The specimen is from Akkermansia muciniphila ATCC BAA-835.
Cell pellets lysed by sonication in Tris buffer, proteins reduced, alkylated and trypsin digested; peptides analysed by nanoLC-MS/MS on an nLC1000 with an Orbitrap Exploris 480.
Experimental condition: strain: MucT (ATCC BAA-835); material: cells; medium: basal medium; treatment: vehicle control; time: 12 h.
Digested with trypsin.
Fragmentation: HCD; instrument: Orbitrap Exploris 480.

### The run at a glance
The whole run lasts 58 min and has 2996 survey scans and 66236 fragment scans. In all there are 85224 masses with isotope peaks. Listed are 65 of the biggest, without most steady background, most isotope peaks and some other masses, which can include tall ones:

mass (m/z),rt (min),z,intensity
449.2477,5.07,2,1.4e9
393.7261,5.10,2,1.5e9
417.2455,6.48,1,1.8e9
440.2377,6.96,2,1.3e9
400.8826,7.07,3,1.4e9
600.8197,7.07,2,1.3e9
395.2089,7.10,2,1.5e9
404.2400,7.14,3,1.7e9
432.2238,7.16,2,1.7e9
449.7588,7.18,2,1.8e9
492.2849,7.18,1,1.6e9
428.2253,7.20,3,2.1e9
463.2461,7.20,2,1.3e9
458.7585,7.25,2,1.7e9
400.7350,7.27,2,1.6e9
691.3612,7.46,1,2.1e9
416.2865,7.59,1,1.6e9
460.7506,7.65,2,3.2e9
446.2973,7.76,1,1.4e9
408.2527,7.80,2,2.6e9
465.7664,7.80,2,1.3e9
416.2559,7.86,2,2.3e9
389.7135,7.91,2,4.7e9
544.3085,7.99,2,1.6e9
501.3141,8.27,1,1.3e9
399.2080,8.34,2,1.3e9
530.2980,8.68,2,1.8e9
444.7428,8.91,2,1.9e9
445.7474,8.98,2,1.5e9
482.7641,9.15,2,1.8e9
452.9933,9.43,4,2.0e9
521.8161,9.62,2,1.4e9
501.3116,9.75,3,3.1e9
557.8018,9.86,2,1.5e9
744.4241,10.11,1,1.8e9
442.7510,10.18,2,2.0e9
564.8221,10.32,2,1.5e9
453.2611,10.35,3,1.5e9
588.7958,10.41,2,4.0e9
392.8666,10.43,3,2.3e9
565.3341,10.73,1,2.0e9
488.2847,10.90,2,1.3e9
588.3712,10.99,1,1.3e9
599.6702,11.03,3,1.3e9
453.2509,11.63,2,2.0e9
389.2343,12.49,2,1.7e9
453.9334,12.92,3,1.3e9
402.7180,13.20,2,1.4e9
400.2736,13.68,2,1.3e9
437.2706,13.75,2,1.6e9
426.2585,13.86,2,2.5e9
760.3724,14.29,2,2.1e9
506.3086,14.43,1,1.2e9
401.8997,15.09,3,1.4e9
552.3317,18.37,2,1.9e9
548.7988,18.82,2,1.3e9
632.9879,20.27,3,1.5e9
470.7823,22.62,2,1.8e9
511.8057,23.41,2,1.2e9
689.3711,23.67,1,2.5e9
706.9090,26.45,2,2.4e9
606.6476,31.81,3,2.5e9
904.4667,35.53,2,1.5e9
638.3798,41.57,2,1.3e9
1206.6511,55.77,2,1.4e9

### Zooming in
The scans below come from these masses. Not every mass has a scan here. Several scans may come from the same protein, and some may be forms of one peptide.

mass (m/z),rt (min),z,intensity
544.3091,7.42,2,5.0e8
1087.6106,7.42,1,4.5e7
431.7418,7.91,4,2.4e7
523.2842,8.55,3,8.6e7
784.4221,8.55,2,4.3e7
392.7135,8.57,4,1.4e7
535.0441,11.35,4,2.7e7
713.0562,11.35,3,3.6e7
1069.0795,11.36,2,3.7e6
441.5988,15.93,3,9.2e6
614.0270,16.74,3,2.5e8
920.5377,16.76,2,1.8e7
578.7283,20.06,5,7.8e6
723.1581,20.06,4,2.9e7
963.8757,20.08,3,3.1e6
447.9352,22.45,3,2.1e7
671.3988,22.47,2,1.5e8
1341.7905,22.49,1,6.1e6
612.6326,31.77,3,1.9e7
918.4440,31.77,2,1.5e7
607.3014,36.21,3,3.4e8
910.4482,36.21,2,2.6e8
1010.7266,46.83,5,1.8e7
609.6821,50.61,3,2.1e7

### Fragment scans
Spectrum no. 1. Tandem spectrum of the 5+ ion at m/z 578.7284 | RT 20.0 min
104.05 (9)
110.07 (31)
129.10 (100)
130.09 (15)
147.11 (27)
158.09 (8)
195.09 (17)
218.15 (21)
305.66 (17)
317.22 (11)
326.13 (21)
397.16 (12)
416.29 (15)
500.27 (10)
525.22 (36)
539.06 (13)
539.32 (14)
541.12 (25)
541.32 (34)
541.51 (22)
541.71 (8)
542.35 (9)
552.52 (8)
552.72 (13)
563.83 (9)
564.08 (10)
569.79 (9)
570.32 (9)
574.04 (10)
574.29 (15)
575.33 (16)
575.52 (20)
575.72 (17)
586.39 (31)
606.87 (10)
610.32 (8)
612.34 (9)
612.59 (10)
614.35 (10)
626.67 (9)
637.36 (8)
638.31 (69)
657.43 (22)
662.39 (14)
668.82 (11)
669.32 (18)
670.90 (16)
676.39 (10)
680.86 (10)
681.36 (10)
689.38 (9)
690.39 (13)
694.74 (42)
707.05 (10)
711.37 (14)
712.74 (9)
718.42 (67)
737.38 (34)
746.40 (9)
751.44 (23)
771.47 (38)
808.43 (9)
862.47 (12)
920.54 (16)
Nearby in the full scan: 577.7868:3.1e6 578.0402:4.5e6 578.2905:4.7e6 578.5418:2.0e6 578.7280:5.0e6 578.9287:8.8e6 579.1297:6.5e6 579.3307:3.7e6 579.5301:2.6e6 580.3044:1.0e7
Peptide candidates:
* MGHAGAIVAGGKGTAAAKQEALKNAGIVVAK | very strong, 99%
From: Succinate--CoA ligase [ADP-forming] subunit alpha (sucD, B2UMH4)
Annotation: 129.10 y1-H2O+, 638.31 b7+, 718.42 y23+++, 694.74 y22+++, 771.47 y8+, 525.22 b6+, 737.38 b8+, 541.32 y29^5 M+1, 110.07 H immonium, 586.39 y6+, 147.11 y1+, 541.12 y29^5, 751.44 y24+++, 657.43 y7+, 218.15 y2+, 326.13 b3+, 575.52 precursor-NH3^5 M+1, 195.09 int(GH), 575.72 precursor-NH3^5 M+2, 670.90 y13++, 575.33 precursor-NH3^5, 920.54 y19++, 130.09 y1-NH3+, 416.29 y4+, 662.39 y13-NH3++, 711.37 b17++, 552.72 y30^5 M+1, 397.16 b4+, 317.22 y3+, 606.87 y12++, 707.05 b23+++, 542.35 y11++, 104.05 M immonium, 626.67 b21+++, 552.52 y30^5, 610.32 a7+

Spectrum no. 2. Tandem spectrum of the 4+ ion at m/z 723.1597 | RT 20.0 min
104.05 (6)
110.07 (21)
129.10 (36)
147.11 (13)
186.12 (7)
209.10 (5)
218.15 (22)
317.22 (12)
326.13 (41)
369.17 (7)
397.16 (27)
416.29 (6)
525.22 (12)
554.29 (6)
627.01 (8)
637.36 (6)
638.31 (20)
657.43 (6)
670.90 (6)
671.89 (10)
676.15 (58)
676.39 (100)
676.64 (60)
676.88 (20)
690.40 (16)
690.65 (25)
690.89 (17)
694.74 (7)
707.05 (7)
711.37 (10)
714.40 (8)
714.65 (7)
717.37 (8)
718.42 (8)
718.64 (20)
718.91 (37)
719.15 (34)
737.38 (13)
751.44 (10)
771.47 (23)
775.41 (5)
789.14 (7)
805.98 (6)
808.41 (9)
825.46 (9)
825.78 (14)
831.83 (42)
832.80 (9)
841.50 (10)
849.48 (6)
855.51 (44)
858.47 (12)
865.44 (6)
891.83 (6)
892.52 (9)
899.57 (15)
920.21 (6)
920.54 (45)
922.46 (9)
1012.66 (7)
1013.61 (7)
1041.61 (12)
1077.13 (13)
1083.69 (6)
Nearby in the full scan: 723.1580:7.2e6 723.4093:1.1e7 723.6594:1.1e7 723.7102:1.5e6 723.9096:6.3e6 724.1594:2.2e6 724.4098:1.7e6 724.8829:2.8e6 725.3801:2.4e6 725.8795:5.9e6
Same neutral mass as scan 1, at another charge and at about the same time. Shared peaks include scan 1's y4+, y7+, y8+, y13++, y19++, y22+++, y23+++ and y24+++.
Peptide candidates:
* MGHAGAIVAGGKGTAAAKQEALKNAGIVVAK | very strong, 99%
From: Succinate--CoA ligase [ADP-forming] subunit alpha (sucD, B2UMH4)
Annotation: 920.54 y19++, 855.51 y28+++, 831.83 y27+++, 326.13 b3+, 718.91 precursor-NH3++++, 129.10 y1-H2O+, 719.15 precursor-NH3++++ M+1, 397.16 b4+, 690.65 y30++++ M+1, 771.47 y8+, 218.15 y2+, 110.07 H immonium, 638.31 b7+, 690.89 y30++++ M+2, 690.40 y30++++, 899.57 y9+, 737.38 b8+, 1077.13 y23++, 147.11 y1+, 1041.61 y22++, 525.22 b6+, 858.47 b28+++, 317.22 y3+, 751.44 y24+++, 711.37 b17++, 841.50 y17++, 922.46 b11+, 808.41 b9+, 825.46 b27+++, 718.42 y23+++, 694.74 y22+++, 369.17 a4+, 789.14 y25+++, 1012.66 y10+, 707.05 b23+++, 186.12 int(GK), 657.43 y7+, 805.98 y16++, 1083.69 y11+, 416.29 y4+, 670.90 y13++, 554.29 b13++, 104.05 M immonium, 865.44 b10+, 775.41 b18++, 209.10 int(HA)

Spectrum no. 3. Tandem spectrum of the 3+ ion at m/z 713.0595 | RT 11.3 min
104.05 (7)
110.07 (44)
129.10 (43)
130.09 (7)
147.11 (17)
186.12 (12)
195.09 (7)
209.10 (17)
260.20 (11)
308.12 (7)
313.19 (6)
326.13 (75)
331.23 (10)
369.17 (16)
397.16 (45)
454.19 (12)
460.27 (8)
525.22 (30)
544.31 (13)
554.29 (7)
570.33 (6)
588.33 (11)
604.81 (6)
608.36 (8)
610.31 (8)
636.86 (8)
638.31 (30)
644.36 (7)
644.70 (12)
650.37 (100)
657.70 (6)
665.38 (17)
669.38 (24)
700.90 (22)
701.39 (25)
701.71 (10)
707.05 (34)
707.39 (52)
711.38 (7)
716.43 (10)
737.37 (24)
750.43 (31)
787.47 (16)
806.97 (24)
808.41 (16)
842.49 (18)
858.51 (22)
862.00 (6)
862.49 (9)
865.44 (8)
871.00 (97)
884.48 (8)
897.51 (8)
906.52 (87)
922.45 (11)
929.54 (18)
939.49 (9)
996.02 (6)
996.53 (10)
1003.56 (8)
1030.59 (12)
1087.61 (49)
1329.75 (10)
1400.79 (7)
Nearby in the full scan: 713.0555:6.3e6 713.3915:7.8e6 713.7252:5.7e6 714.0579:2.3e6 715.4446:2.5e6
Against scan 1, the neutral mass is about 752.45 Da lighter. Shared peaks include scan 1's b3+, b4+, b6+, b7+, b8+, b17++ and y1+. Shifted by that mass, divided by the ion's charge: that scan's y19++ to 544.31 (y11++ here).
Peptide candidates:
* MGHAGAIVAGGKGTAAAKQEALK | very strong, 99%
From: Succinate--CoA ligase [ADP-forming] subunit alpha (sucD, B2UMH4)
Annotation: 650.37 y21+++, 871.00 y19++, 906.52 y20++, 326.13 b3+, 707.39 precursor-NH3+++, 1087.61 y11+, 397.16 b4+, 110.07 H immonium, 129.10 y1-H2O+, 707.05 precursor-H2O+++, 750.43 y16++, 525.22 b6+, 638.31 b7+, 669.38 y22+++, 806.97 y17++, 737.37 b8+, 700.90 y15++, 858.51 y8+, 929.54 y9+, 842.49 y18++, 147.11 y1+, 665.38 y14++, 209.10 int(HA), 787.47 y7+, 369.17 a4+, 808.41 b9+, 544.31 y11++, 454.19 b5+, 1030.59 y10+, 186.12 int(GK), 922.45 b11+, 588.33 y5+, 260.20 y2+, 331.23 y3+, 716.43 y6+, 996.53 b22++ M+1, 1329.75 y14+, 939.49 b21++, 862.49 y19-NH3++, 897.51 y20-H2O++, 610.31 a7+, 1003.56 y22++, 865.44 b10+, 608.36 y12++, 636.86 y13++, 460.27 y4+, 554.29 b13++, 711.38 b17++, 308.12 b3-H2O+, 1400.79 y15+, 104.05 M immonium, 130.09 y1-NH3+, 195.09 int(GH), 604.81 b14++, 996.02 b22++, 862.00 y19-H2O++, 570.33 y5-H2O+, 313.19 int(AGAI)

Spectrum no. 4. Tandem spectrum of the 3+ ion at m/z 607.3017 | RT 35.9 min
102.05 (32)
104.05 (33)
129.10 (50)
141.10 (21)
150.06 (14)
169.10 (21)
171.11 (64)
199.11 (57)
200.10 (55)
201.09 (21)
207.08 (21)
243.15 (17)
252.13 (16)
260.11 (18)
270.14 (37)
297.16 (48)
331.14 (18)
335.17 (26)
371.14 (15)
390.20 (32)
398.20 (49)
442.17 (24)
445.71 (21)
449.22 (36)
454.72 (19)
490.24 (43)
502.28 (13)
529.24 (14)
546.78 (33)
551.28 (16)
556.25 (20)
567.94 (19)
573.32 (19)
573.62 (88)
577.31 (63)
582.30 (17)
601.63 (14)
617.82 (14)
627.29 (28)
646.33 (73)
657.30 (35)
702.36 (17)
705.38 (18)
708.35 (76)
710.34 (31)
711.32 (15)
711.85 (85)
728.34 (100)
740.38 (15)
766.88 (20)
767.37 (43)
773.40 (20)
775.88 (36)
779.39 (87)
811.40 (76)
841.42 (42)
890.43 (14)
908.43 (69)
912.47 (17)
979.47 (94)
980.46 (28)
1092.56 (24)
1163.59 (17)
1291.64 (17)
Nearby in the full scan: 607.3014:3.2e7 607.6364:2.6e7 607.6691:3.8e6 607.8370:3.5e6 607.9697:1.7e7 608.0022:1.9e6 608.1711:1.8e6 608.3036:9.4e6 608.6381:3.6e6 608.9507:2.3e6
Peptide candidates:
* TPAQMGAALAEAMKNKGM | very strong, 98%
From: Succinate--CoA ligase [ADP-forming] subunit alpha (sucD, B2UMH4)
Annotation: 728.34 b8+, 979.47 y9+, 573.62 y17+++, 779.39 y7+, 711.85 y14++, 708.35 y6+, 811.40 y16++, 646.33 y13++, 908.43 y8+, 171.11 a2+, 577.31 y5+, 199.11 b2+, 200.10 int(AQ), 398.20 b4+, 297.16 int(PAQ), 767.37 y15-NH3++, 490.24 y9++, 841.42 b9+, 270.14 b3+, 449.22 y4+, 775.88 y15++, 657.30 b7+, 104.05 M immonium, 546.78 y10++, 102.05 E immonium, 390.20 y7++, 710.34 b8-H2O+, 335.17 y3+, 201.09 int(AE), 207.08 y2+, 169.10 int(PA), 445.71 y8-H2O++, 141.10 int(PA-CO), 556.25 int(PAQMGA), 766.88 y15-H2O++, 454.72 y8++, 260.11 int(QM), 331.14 int(AQM), 1291.64 y13+, 243.15 int(KN), 582.30 y11++, 912.47 b10+, 1163.59 y11+, 252.13 b3-H2O+, 601.63 precursor-NH3+++, 150.06 y1+, 617.82 y12++, 529.24 b5+, 502.28 int(MKNK)

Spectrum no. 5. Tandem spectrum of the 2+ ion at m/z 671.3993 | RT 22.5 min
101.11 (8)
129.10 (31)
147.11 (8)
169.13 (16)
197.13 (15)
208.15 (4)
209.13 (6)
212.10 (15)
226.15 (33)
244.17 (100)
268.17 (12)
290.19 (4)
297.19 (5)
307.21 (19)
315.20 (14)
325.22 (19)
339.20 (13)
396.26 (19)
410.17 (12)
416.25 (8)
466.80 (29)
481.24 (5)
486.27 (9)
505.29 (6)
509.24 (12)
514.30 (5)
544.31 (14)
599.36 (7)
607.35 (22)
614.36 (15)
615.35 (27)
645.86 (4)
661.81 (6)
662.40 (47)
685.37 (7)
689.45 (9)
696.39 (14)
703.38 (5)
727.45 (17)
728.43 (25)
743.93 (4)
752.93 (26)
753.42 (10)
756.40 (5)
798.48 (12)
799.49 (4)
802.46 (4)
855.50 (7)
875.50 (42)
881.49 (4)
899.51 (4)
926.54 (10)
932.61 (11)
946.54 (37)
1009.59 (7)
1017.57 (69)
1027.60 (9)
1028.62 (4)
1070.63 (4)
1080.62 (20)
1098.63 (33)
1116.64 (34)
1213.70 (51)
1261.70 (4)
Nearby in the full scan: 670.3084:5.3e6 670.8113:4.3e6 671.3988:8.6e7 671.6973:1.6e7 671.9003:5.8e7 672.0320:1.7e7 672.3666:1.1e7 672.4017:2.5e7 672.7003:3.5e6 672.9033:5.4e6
Peptide candidates:
* KPVAAFIAGATAPK | very strong, 99%
From: Succinate--CoA ligase [ADP-forming] subunit alpha (sucD, B2UMH4)
Annotation: 244.17 y2+, 1017.57 y11+, 1213.70 y13+, 662.40 precursor-H2O++, 875.50 y9+, 946.54 y10+, 1116.64 y12+, 226.15 b2+, 1098.63 b12+, 129.10 y1-H2O+, 615.35 y7+, 728.43 y8+, 607.35 y13++, 1080.62 b12-H2O+, 325.22 b3+, 396.26 b4+, 307.21 b3-H2O+, 727.45 b7+, 169.13 int(PV-CO), 614.36 b6+, 197.13 int(PV), 544.31 y6+, 315.20 y3+, 339.20 int(PVAA), 798.48 b8+, 268.17 int(PVA), 926.54 b10+, 1027.60 b11+, 486.27 int(PVAAF), 101.11 a1+, 147.11 y1+, 416.25 y4+, 1009.59 b11-H2O+, 855.50 b9+, 505.29 b11-H2O++, 209.13 b2-NH3+, 297.19 y3-H2O+, 514.30 b11++, 208.15 b2-H2O+, 1070.63 a12+

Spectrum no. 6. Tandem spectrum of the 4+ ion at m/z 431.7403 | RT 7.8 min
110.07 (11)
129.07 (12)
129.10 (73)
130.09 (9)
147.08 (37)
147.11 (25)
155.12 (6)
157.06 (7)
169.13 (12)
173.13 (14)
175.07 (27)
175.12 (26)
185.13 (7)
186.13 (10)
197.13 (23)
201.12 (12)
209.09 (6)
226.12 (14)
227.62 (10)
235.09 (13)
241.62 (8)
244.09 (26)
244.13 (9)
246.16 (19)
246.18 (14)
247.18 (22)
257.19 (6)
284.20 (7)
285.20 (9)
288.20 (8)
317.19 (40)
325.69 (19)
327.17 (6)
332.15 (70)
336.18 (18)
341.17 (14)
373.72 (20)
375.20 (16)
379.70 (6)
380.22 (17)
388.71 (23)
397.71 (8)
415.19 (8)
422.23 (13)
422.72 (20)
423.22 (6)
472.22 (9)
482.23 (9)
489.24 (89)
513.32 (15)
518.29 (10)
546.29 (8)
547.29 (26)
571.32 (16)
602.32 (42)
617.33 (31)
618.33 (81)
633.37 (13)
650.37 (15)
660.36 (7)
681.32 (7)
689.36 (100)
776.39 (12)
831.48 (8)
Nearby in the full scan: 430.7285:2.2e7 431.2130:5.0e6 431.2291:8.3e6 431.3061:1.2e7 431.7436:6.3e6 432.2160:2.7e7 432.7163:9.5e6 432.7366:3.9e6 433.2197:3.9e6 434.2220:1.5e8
Peptide candidates:
* RMGHAGAIVAGGKGTAAAK | strong, 90%
From: Succinate--CoA ligase [ADP-forming] subunit alpha (sucD, B2UMH4)
Annotation: 129.10 y1-H2O+, 147.11 y1+, 388.71 b8-H2O++, 513.32 y12-H2O++, 341.17 b7++, 201.12 y2-NH3+, 776.39 b8-H2O+, 110.07 H immonium, 518.29 y6+, 482.23 b4+, 130.09 y1-NH3+, 241.62 b4++, 831.48 y10+, 397.71 b8++, 681.32 b7+
Likely interfering peptide: SSSLNEAR [z=2] - 175.07 b2+, 175.12 y1+, 246.16 y2+, 375.20 y3+, 489.24 y4+, 602.32 y5+, 689.36 y6+

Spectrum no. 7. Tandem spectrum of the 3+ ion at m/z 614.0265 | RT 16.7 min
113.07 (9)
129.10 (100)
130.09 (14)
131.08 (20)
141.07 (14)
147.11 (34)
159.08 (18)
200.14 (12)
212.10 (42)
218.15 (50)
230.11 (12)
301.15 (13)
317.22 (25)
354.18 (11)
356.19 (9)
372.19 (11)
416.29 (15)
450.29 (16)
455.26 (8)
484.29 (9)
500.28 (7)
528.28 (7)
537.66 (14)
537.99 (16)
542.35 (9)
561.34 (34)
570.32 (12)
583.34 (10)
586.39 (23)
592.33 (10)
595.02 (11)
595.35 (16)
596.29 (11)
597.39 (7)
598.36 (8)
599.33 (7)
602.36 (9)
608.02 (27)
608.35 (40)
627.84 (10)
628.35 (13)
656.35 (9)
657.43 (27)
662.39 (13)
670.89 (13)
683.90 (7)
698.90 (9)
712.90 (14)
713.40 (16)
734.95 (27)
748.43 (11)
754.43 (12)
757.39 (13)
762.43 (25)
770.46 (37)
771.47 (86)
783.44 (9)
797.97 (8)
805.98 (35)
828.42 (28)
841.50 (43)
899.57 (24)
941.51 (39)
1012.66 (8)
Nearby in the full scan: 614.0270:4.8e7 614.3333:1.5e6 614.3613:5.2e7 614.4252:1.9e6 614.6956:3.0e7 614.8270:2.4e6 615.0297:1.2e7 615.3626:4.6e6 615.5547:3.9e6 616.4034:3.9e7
Compared with scan 1, the neutral mass is about 1049.55 Da lighter. The peaks in common include that scan's y2+, y3+, y4+, y6+, y7+, y8+, y11++ and y13++.
Peptide candidates:
* GTAAAKQEALKNAGIVVAK | very strong, 99%
From: Succinate--CoA ligase [ADP-forming] subunit alpha (sucD, B2UMH4)
Annotation: 129.10 y1-H2O+, 771.47 y8+, 218.15 y2+, 841.50 y17++, 212.10 b3-H2O+, 608.35 precursor-NH3+++, 941.51 b10+, 770.46 y15++, 805.98 y16++, 561.34 y17+++, 147.11 y1+, 828.42 b9+, 608.02 precursor-H2O+++, 657.43 y7+, 734.95 y14++, 762.43 b16++, 317.22 y3+, 899.57 y9+, 586.39 y6+, 131.08 a2+, 159.08 b2+, 450.29 y9++, 537.99 y16+++ M+1, 713.40 b15++ M+1, 595.35 y18+++ M+1, 416.29 y4+, 130.09 y1-NH3+, 141.07 b2-H2O+, 712.90 b15++, 537.66 y16+++, 757.39 b8+, 301.15 b4+, 662.39 y13-NH3++, 670.89 y13++, 628.35 b7+, 230.11 b3+, 200.14 y2-H2O+, 595.02 y18+++, 372.19 b5+, 354.18 b5-H2O+, 627.84 b13++, 592.33 b12++, 542.35 y11++, 356.19 int(NAGI), 656.35 b14++, 1012.66 y10+, 598.36 y12-NH3++, 500.28 b6+

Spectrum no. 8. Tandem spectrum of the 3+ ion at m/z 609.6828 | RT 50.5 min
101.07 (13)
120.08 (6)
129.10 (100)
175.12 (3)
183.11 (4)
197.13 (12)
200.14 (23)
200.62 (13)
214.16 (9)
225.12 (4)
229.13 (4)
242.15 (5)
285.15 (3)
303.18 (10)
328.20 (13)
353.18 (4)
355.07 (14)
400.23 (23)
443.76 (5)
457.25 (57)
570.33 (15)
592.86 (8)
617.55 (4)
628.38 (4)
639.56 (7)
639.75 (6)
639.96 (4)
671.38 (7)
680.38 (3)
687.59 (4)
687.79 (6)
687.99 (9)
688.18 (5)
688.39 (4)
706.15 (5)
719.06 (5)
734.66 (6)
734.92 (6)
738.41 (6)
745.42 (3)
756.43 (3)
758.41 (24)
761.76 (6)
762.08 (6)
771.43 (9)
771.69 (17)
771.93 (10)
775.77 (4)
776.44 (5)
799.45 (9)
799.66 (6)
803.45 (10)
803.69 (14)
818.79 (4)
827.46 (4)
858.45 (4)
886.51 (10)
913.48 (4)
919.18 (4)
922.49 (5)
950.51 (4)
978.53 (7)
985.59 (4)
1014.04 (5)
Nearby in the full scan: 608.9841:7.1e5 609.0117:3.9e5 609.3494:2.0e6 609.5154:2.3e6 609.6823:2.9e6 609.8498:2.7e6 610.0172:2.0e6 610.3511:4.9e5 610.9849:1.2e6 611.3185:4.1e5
Peptide candidates:
* KATPGNTRVVISRGSQR | moderate, 75%
* another sequence or form | very weak, 25%
From: L,D-TPase catalytic domain-containing protein (AMLFYP55_01258, A0A6N2V2A5), if the peptide is right
Annotation: 200.14 b2+, 570.33 y10-H2O++, 101.07 Q immonium, 303.18 y2+, 803.45 y7+, 183.11 b2-NH3+, 285.15 b6++, 175.12 y1+

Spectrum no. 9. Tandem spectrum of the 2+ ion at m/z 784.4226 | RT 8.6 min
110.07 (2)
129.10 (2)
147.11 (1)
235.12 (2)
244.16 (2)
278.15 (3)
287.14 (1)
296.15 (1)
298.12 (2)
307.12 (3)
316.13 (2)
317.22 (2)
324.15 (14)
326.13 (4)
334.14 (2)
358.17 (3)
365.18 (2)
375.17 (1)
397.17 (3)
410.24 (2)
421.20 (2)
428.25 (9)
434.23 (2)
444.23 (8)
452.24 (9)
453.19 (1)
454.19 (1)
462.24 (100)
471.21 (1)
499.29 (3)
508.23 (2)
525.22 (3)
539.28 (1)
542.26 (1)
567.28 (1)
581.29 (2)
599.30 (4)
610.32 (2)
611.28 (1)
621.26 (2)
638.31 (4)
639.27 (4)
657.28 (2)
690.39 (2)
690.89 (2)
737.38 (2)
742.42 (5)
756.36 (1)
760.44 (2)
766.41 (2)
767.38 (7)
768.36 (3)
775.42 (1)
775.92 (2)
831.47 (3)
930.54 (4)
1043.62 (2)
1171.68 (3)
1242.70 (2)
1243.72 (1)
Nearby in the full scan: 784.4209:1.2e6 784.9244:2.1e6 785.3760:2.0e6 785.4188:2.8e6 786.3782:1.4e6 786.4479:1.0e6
Relative to scan 6, this peptide measures about 156.10 Da lighter. The peaks in common include scan 6's y1+ and y10+. Shifted by that mass: scan 6's b4+ to 326.13 (b3+ here), b7+ to 525.22 (b6+ here).
Peptide candidates:
* MGHAGAIVAGGKGTAAAK | very strong, 99%
From: Succinate--CoA ligase [ADP-forming] subunit alpha (sucD, B2UMH4)
Annotation: 742.42 y9-H2O+, 326.13 b3+, 638.31 b7+, 930.54 y11+, 1171.68 y14+, 525.22 b6+, 397.17 b4+, 831.47 y10+, 690.89 y16++ M+1, 1043.62 y12+, 129.10 y1-H2O+, 110.07 H immonium, 1242.70 y15+, 775.92 precursor-NH3++, 737.38 b8+, 690.39 y16++, 775.42 precursor-H2O++, 147.11 y1+, 454.19 b5+

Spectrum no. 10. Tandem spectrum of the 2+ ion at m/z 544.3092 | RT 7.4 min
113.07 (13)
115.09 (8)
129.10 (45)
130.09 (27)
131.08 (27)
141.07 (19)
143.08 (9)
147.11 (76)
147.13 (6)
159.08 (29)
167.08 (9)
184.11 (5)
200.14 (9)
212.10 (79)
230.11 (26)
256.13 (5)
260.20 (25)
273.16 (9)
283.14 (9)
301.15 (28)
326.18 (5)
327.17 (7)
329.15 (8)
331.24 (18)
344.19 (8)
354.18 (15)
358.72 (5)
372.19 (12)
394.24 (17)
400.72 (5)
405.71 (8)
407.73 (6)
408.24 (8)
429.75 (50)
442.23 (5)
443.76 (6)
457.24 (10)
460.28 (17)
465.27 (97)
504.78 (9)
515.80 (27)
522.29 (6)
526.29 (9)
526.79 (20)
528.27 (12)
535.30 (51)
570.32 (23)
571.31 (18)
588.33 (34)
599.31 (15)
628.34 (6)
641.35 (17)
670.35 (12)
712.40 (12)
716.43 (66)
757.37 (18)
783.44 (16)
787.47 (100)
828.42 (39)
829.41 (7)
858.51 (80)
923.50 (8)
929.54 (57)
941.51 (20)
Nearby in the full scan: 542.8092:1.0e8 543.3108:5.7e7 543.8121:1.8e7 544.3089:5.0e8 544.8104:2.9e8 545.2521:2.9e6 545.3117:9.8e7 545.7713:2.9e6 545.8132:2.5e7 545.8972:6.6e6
Against scan 7, this peptide measures about 752.45 Da lighter. Shared peaks include that scan's b3+, b4+, b5+, b7+, b8+, b9+, b10+ and y1+. Shifted by that mass, divided by the ion's charge: scan 7's y14++ to 358.72 (y6++ here), y15++ to 394.24 (y7++ here), y16++ to 429.75 (y8++ here), y17++ to 465.27 (y9++ here).
Peptide candidates:
* GTAAAKQEALK | very strong, 99%
From: Succinate--CoA ligase [ADP-forming] subunit alpha (sucD, B2UMH4)
Annotation: 787.47 y7+, 465.27 y9++, 858.51 y8+, 212.10 b3-H2O+, 147.11 y1+, 716.43 y6+, 929.54 y9+, 535.30 precursor-H2O++, 429.75 y8++, 129.10 y1-H2O+, 828.42 b9+, 588.33 y5+, 159.08 b2+, 301.15 b4+, 131.08 a2+, 130.09 y1-NH3+, 515.80 y10++, 230.11 b3+, 260.20 y2+, 570.32 y5-H2O+, 941.51 b10+, 141.07 b2-H2O+, 331.24 y3+, 757.37 b8+, 571.31 y5-NH3+, 460.28 y4+, 394.24 y7++, 354.18 b5-H2O+, 372.19 b5+, 143.08 int(AA), 200.14 int(AK), 273.16 a4+, 283.14 b4-H2O+, 405.71 b9-H2O++, 115.09 int(AA-CO), 329.15 int(QEA), 344.19 a5+, 923.50 b10-H2O+, 628.34 b7+, 358.72 y6++

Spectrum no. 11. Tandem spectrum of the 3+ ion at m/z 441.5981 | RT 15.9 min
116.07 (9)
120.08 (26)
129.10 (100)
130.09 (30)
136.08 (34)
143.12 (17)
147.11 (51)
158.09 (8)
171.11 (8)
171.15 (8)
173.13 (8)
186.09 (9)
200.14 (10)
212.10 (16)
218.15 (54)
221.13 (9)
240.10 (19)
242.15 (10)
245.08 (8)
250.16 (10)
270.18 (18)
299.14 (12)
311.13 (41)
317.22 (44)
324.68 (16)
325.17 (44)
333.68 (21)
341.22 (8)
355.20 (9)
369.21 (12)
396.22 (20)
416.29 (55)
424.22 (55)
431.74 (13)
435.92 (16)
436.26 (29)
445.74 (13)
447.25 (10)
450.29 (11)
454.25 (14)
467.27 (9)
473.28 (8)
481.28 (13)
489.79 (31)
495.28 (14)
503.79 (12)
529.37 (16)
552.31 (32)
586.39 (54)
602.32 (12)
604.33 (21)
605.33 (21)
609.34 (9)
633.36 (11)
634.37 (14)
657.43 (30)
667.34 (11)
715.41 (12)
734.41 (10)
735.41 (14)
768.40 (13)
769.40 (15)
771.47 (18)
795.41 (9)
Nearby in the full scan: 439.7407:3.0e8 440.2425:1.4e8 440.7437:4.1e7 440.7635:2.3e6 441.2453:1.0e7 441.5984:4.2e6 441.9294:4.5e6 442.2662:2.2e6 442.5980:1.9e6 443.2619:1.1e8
Compared with scan 7, the neutral mass is about 517.29 Da lighter. Shared peaks include that scan's y1+, y2+, y3+, y4+, y6+, y7+, y8+ and y9++. Shifted by that mass, divided by the ion's charge: scan 7's b8+ to 240.10 (b2+ here), b9+ to 311.13 (b3+ here), b10+ to 424.22 (b4+ here), b12++ to 333.68 (b6++ here), b15++ to 454.25 (b9++ here).
Peptide candidates:
* QE(-h2o)ALKNAGIVVAK | strong, 85%
* another sequence or form | very weak, 15%
From: Succinate--CoA ligase [ADP-forming] subunit alpha (sucD, B2UMH4)
Annotation: 129.10 y1-H2O+, 416.29 y4+, 424.22 b4+, 218.15 y2+, 586.39 y6+, 147.11 y1+, 317.22 y3+, 325.17 b6-NH3++, 311.13 b3+, 552.31 b5+, 130.09 y1-NH3+, 657.43 y7+, 333.68 b6++, 396.22 a4+, 240.10 b2+, 771.47 y8+, 270.18 int(GIV), 143.12 int(GI-CO), 324.68 b6-H2O++, 529.37 y5+, 435.92 precursor-NH3+++, 212.10 a2+, 495.28 b10-NH3++, 454.25 b9++, 445.74 b9-NH3++, 503.79 b10++, 450.29 y9++, 242.15 int(AGI), 200.14 y2-H2O+, 186.09 int(NA), 341.22 int(AGIV), 171.11 int(GI), 158.09 int(NA-CO)

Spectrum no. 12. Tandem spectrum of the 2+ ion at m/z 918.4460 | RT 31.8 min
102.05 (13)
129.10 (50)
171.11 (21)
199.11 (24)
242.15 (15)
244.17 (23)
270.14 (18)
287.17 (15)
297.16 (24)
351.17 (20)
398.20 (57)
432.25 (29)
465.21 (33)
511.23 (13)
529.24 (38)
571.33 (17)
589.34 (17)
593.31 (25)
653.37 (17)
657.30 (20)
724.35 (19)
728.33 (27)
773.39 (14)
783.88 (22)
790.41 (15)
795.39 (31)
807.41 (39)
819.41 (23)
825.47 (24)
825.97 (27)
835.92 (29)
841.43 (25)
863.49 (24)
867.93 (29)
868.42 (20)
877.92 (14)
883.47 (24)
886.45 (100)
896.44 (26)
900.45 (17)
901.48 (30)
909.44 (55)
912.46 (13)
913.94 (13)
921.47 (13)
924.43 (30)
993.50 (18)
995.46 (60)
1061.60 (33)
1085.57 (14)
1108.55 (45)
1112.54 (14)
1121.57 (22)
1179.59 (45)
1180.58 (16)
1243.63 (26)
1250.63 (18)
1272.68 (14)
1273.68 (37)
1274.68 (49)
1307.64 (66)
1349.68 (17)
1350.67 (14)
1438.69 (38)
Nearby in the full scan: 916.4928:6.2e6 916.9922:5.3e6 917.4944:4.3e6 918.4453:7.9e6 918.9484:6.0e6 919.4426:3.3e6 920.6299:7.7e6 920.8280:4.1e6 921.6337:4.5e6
Relative to scan 4, the neutral mass is about 15.99 Da heavier. The peaks in common include scan 4's b2+, b3+, b4+, b5+, b7+, b8+, b9+ and b10+. Shifted by that mass: that scan's y3+ to 351.17, y4+ to 465.21, y5+ to 593.31, y6+ to 724.35, y7+ to 795.39.
Peptide candidates:
* TPAQMGAALAEAMKNKGM(ox) | very strong, 99%
From: Succinate--CoA ligase [ADP-forming] subunit alpha (sucD, B2UMH4)
Annotation: 886.45 precursor-CH4SO++, 1307.64 y13+, 995.46 y9+, 398.20 b4+, 909.44 precursor-H2O++, 1108.55 y10+, 1179.59 y11+, 807.41 b16++, 529.24 b5+, 1438.69 y14+, 465.21 y4+, 795.39 y7+, 924.43 y8+, 835.92 b17++, 867.93 y17++, 728.33 b8+, 841.43 b9+, 593.31 y5+, 297.16 int(PAQ), 199.11 b2+, 819.41 y16++, 783.88 y15++, 171.11 a2+, 351.17 y3+, 657.30 b7+, 724.35 y6+, 1250.63 y12+, 270.14 b3+, 242.15 a3+, 287.17 y3-CH4SO+, 1112.54 b12+, 912.46 b10+, 511.23 b5-H2O+, 102.05 E immonium

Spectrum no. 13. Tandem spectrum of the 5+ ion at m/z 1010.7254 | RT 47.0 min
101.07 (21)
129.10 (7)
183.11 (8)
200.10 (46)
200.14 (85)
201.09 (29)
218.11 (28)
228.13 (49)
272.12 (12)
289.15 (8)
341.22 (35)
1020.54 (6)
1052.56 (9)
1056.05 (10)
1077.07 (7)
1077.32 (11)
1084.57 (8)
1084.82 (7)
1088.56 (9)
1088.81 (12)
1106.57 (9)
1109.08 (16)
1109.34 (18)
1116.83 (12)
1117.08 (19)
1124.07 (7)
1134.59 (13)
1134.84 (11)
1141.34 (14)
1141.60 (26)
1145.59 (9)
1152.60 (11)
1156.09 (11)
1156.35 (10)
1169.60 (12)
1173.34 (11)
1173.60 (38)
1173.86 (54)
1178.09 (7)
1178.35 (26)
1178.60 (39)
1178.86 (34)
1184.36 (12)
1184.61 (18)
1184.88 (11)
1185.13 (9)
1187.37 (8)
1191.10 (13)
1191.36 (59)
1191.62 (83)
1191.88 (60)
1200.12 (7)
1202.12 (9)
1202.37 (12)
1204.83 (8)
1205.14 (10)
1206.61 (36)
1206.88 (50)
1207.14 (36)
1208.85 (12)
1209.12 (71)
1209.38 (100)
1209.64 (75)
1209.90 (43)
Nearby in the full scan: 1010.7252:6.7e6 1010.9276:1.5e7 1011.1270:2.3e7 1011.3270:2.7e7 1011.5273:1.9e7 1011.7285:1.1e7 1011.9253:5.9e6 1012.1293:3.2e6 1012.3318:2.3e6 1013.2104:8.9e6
Peptide candidates: unidentified

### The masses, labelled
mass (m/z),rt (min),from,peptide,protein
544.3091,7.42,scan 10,GTAAAKQEALK,sucD
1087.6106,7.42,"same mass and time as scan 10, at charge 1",GTAAAKQEALK,sucD
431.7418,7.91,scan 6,RMGHAGAIVAGGKGTAAAK,sucD
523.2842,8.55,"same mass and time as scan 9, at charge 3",MGHAGAIVAGGKGTAAAK,sucD
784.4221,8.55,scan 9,MGHAGAIVAGGKGTAAAK,sucD
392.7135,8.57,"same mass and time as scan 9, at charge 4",MGHAGAIVAGGKGTAAAK,sucD
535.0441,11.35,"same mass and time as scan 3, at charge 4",MGHAGAIVAGGKGTAAAKQEALK,sucD
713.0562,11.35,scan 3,MGHAGAIVAGGKGTAAAKQEALK,sucD
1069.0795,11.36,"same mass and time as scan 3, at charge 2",MGHAGAIVAGGKGTAAAKQEALK,sucD
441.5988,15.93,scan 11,QE(-h2o)ALKNAGIVVAK,sucD
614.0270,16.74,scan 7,GTAAAKQEALKNAGIVVAK,sucD
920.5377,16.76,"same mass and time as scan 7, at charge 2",GTAAAKQEALKNAGIVVAK,sucD
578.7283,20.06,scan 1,MGHAGAIVAGGKGTAAAKQEALKNAGIVVAK,sucD
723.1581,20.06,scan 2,MGHAGAIVAGGKGTAAAKQEALKNAGIVVAK,sucD
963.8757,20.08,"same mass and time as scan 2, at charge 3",MGHAGAIVAGGKGTAAAKQEALKNAGIVVAK,sucD
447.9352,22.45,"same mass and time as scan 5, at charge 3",KPVAAFIAGATAPK,sucD
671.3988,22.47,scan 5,KPVAAFIAGATAPK,sucD
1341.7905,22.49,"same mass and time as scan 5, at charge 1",KPVAAFIAGATAPK,sucD
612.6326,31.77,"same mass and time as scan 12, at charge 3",TPAQMGAALAEAMKNKGM(ox),sucD
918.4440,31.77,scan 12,TPAQMGAALAEAMKNKGM(ox),sucD
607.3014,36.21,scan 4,TPAQMGAALAEAMKNKGM,sucD
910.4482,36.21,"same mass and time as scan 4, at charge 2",TPAQMGAALAEAMKNKGM,sucD
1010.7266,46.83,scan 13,unknown,-
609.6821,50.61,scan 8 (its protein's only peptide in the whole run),KATPGNTRVVISRGSQR (uncertain),"L,D-TPase catalytic domain-containing protein (A0A6N2V2A5), if the peptide is right (rests on one peptide)"

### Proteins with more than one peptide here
- Scans 1, 2, 3, 4, 5, 6, 7, 9, 10, 11 and 12: 9 peptides of Succinate--CoA ligase [ADP-forming] subunit alpha (sucD, B2UMH4). These scans cover residues 230-243 and 246-295 of its 295 residues.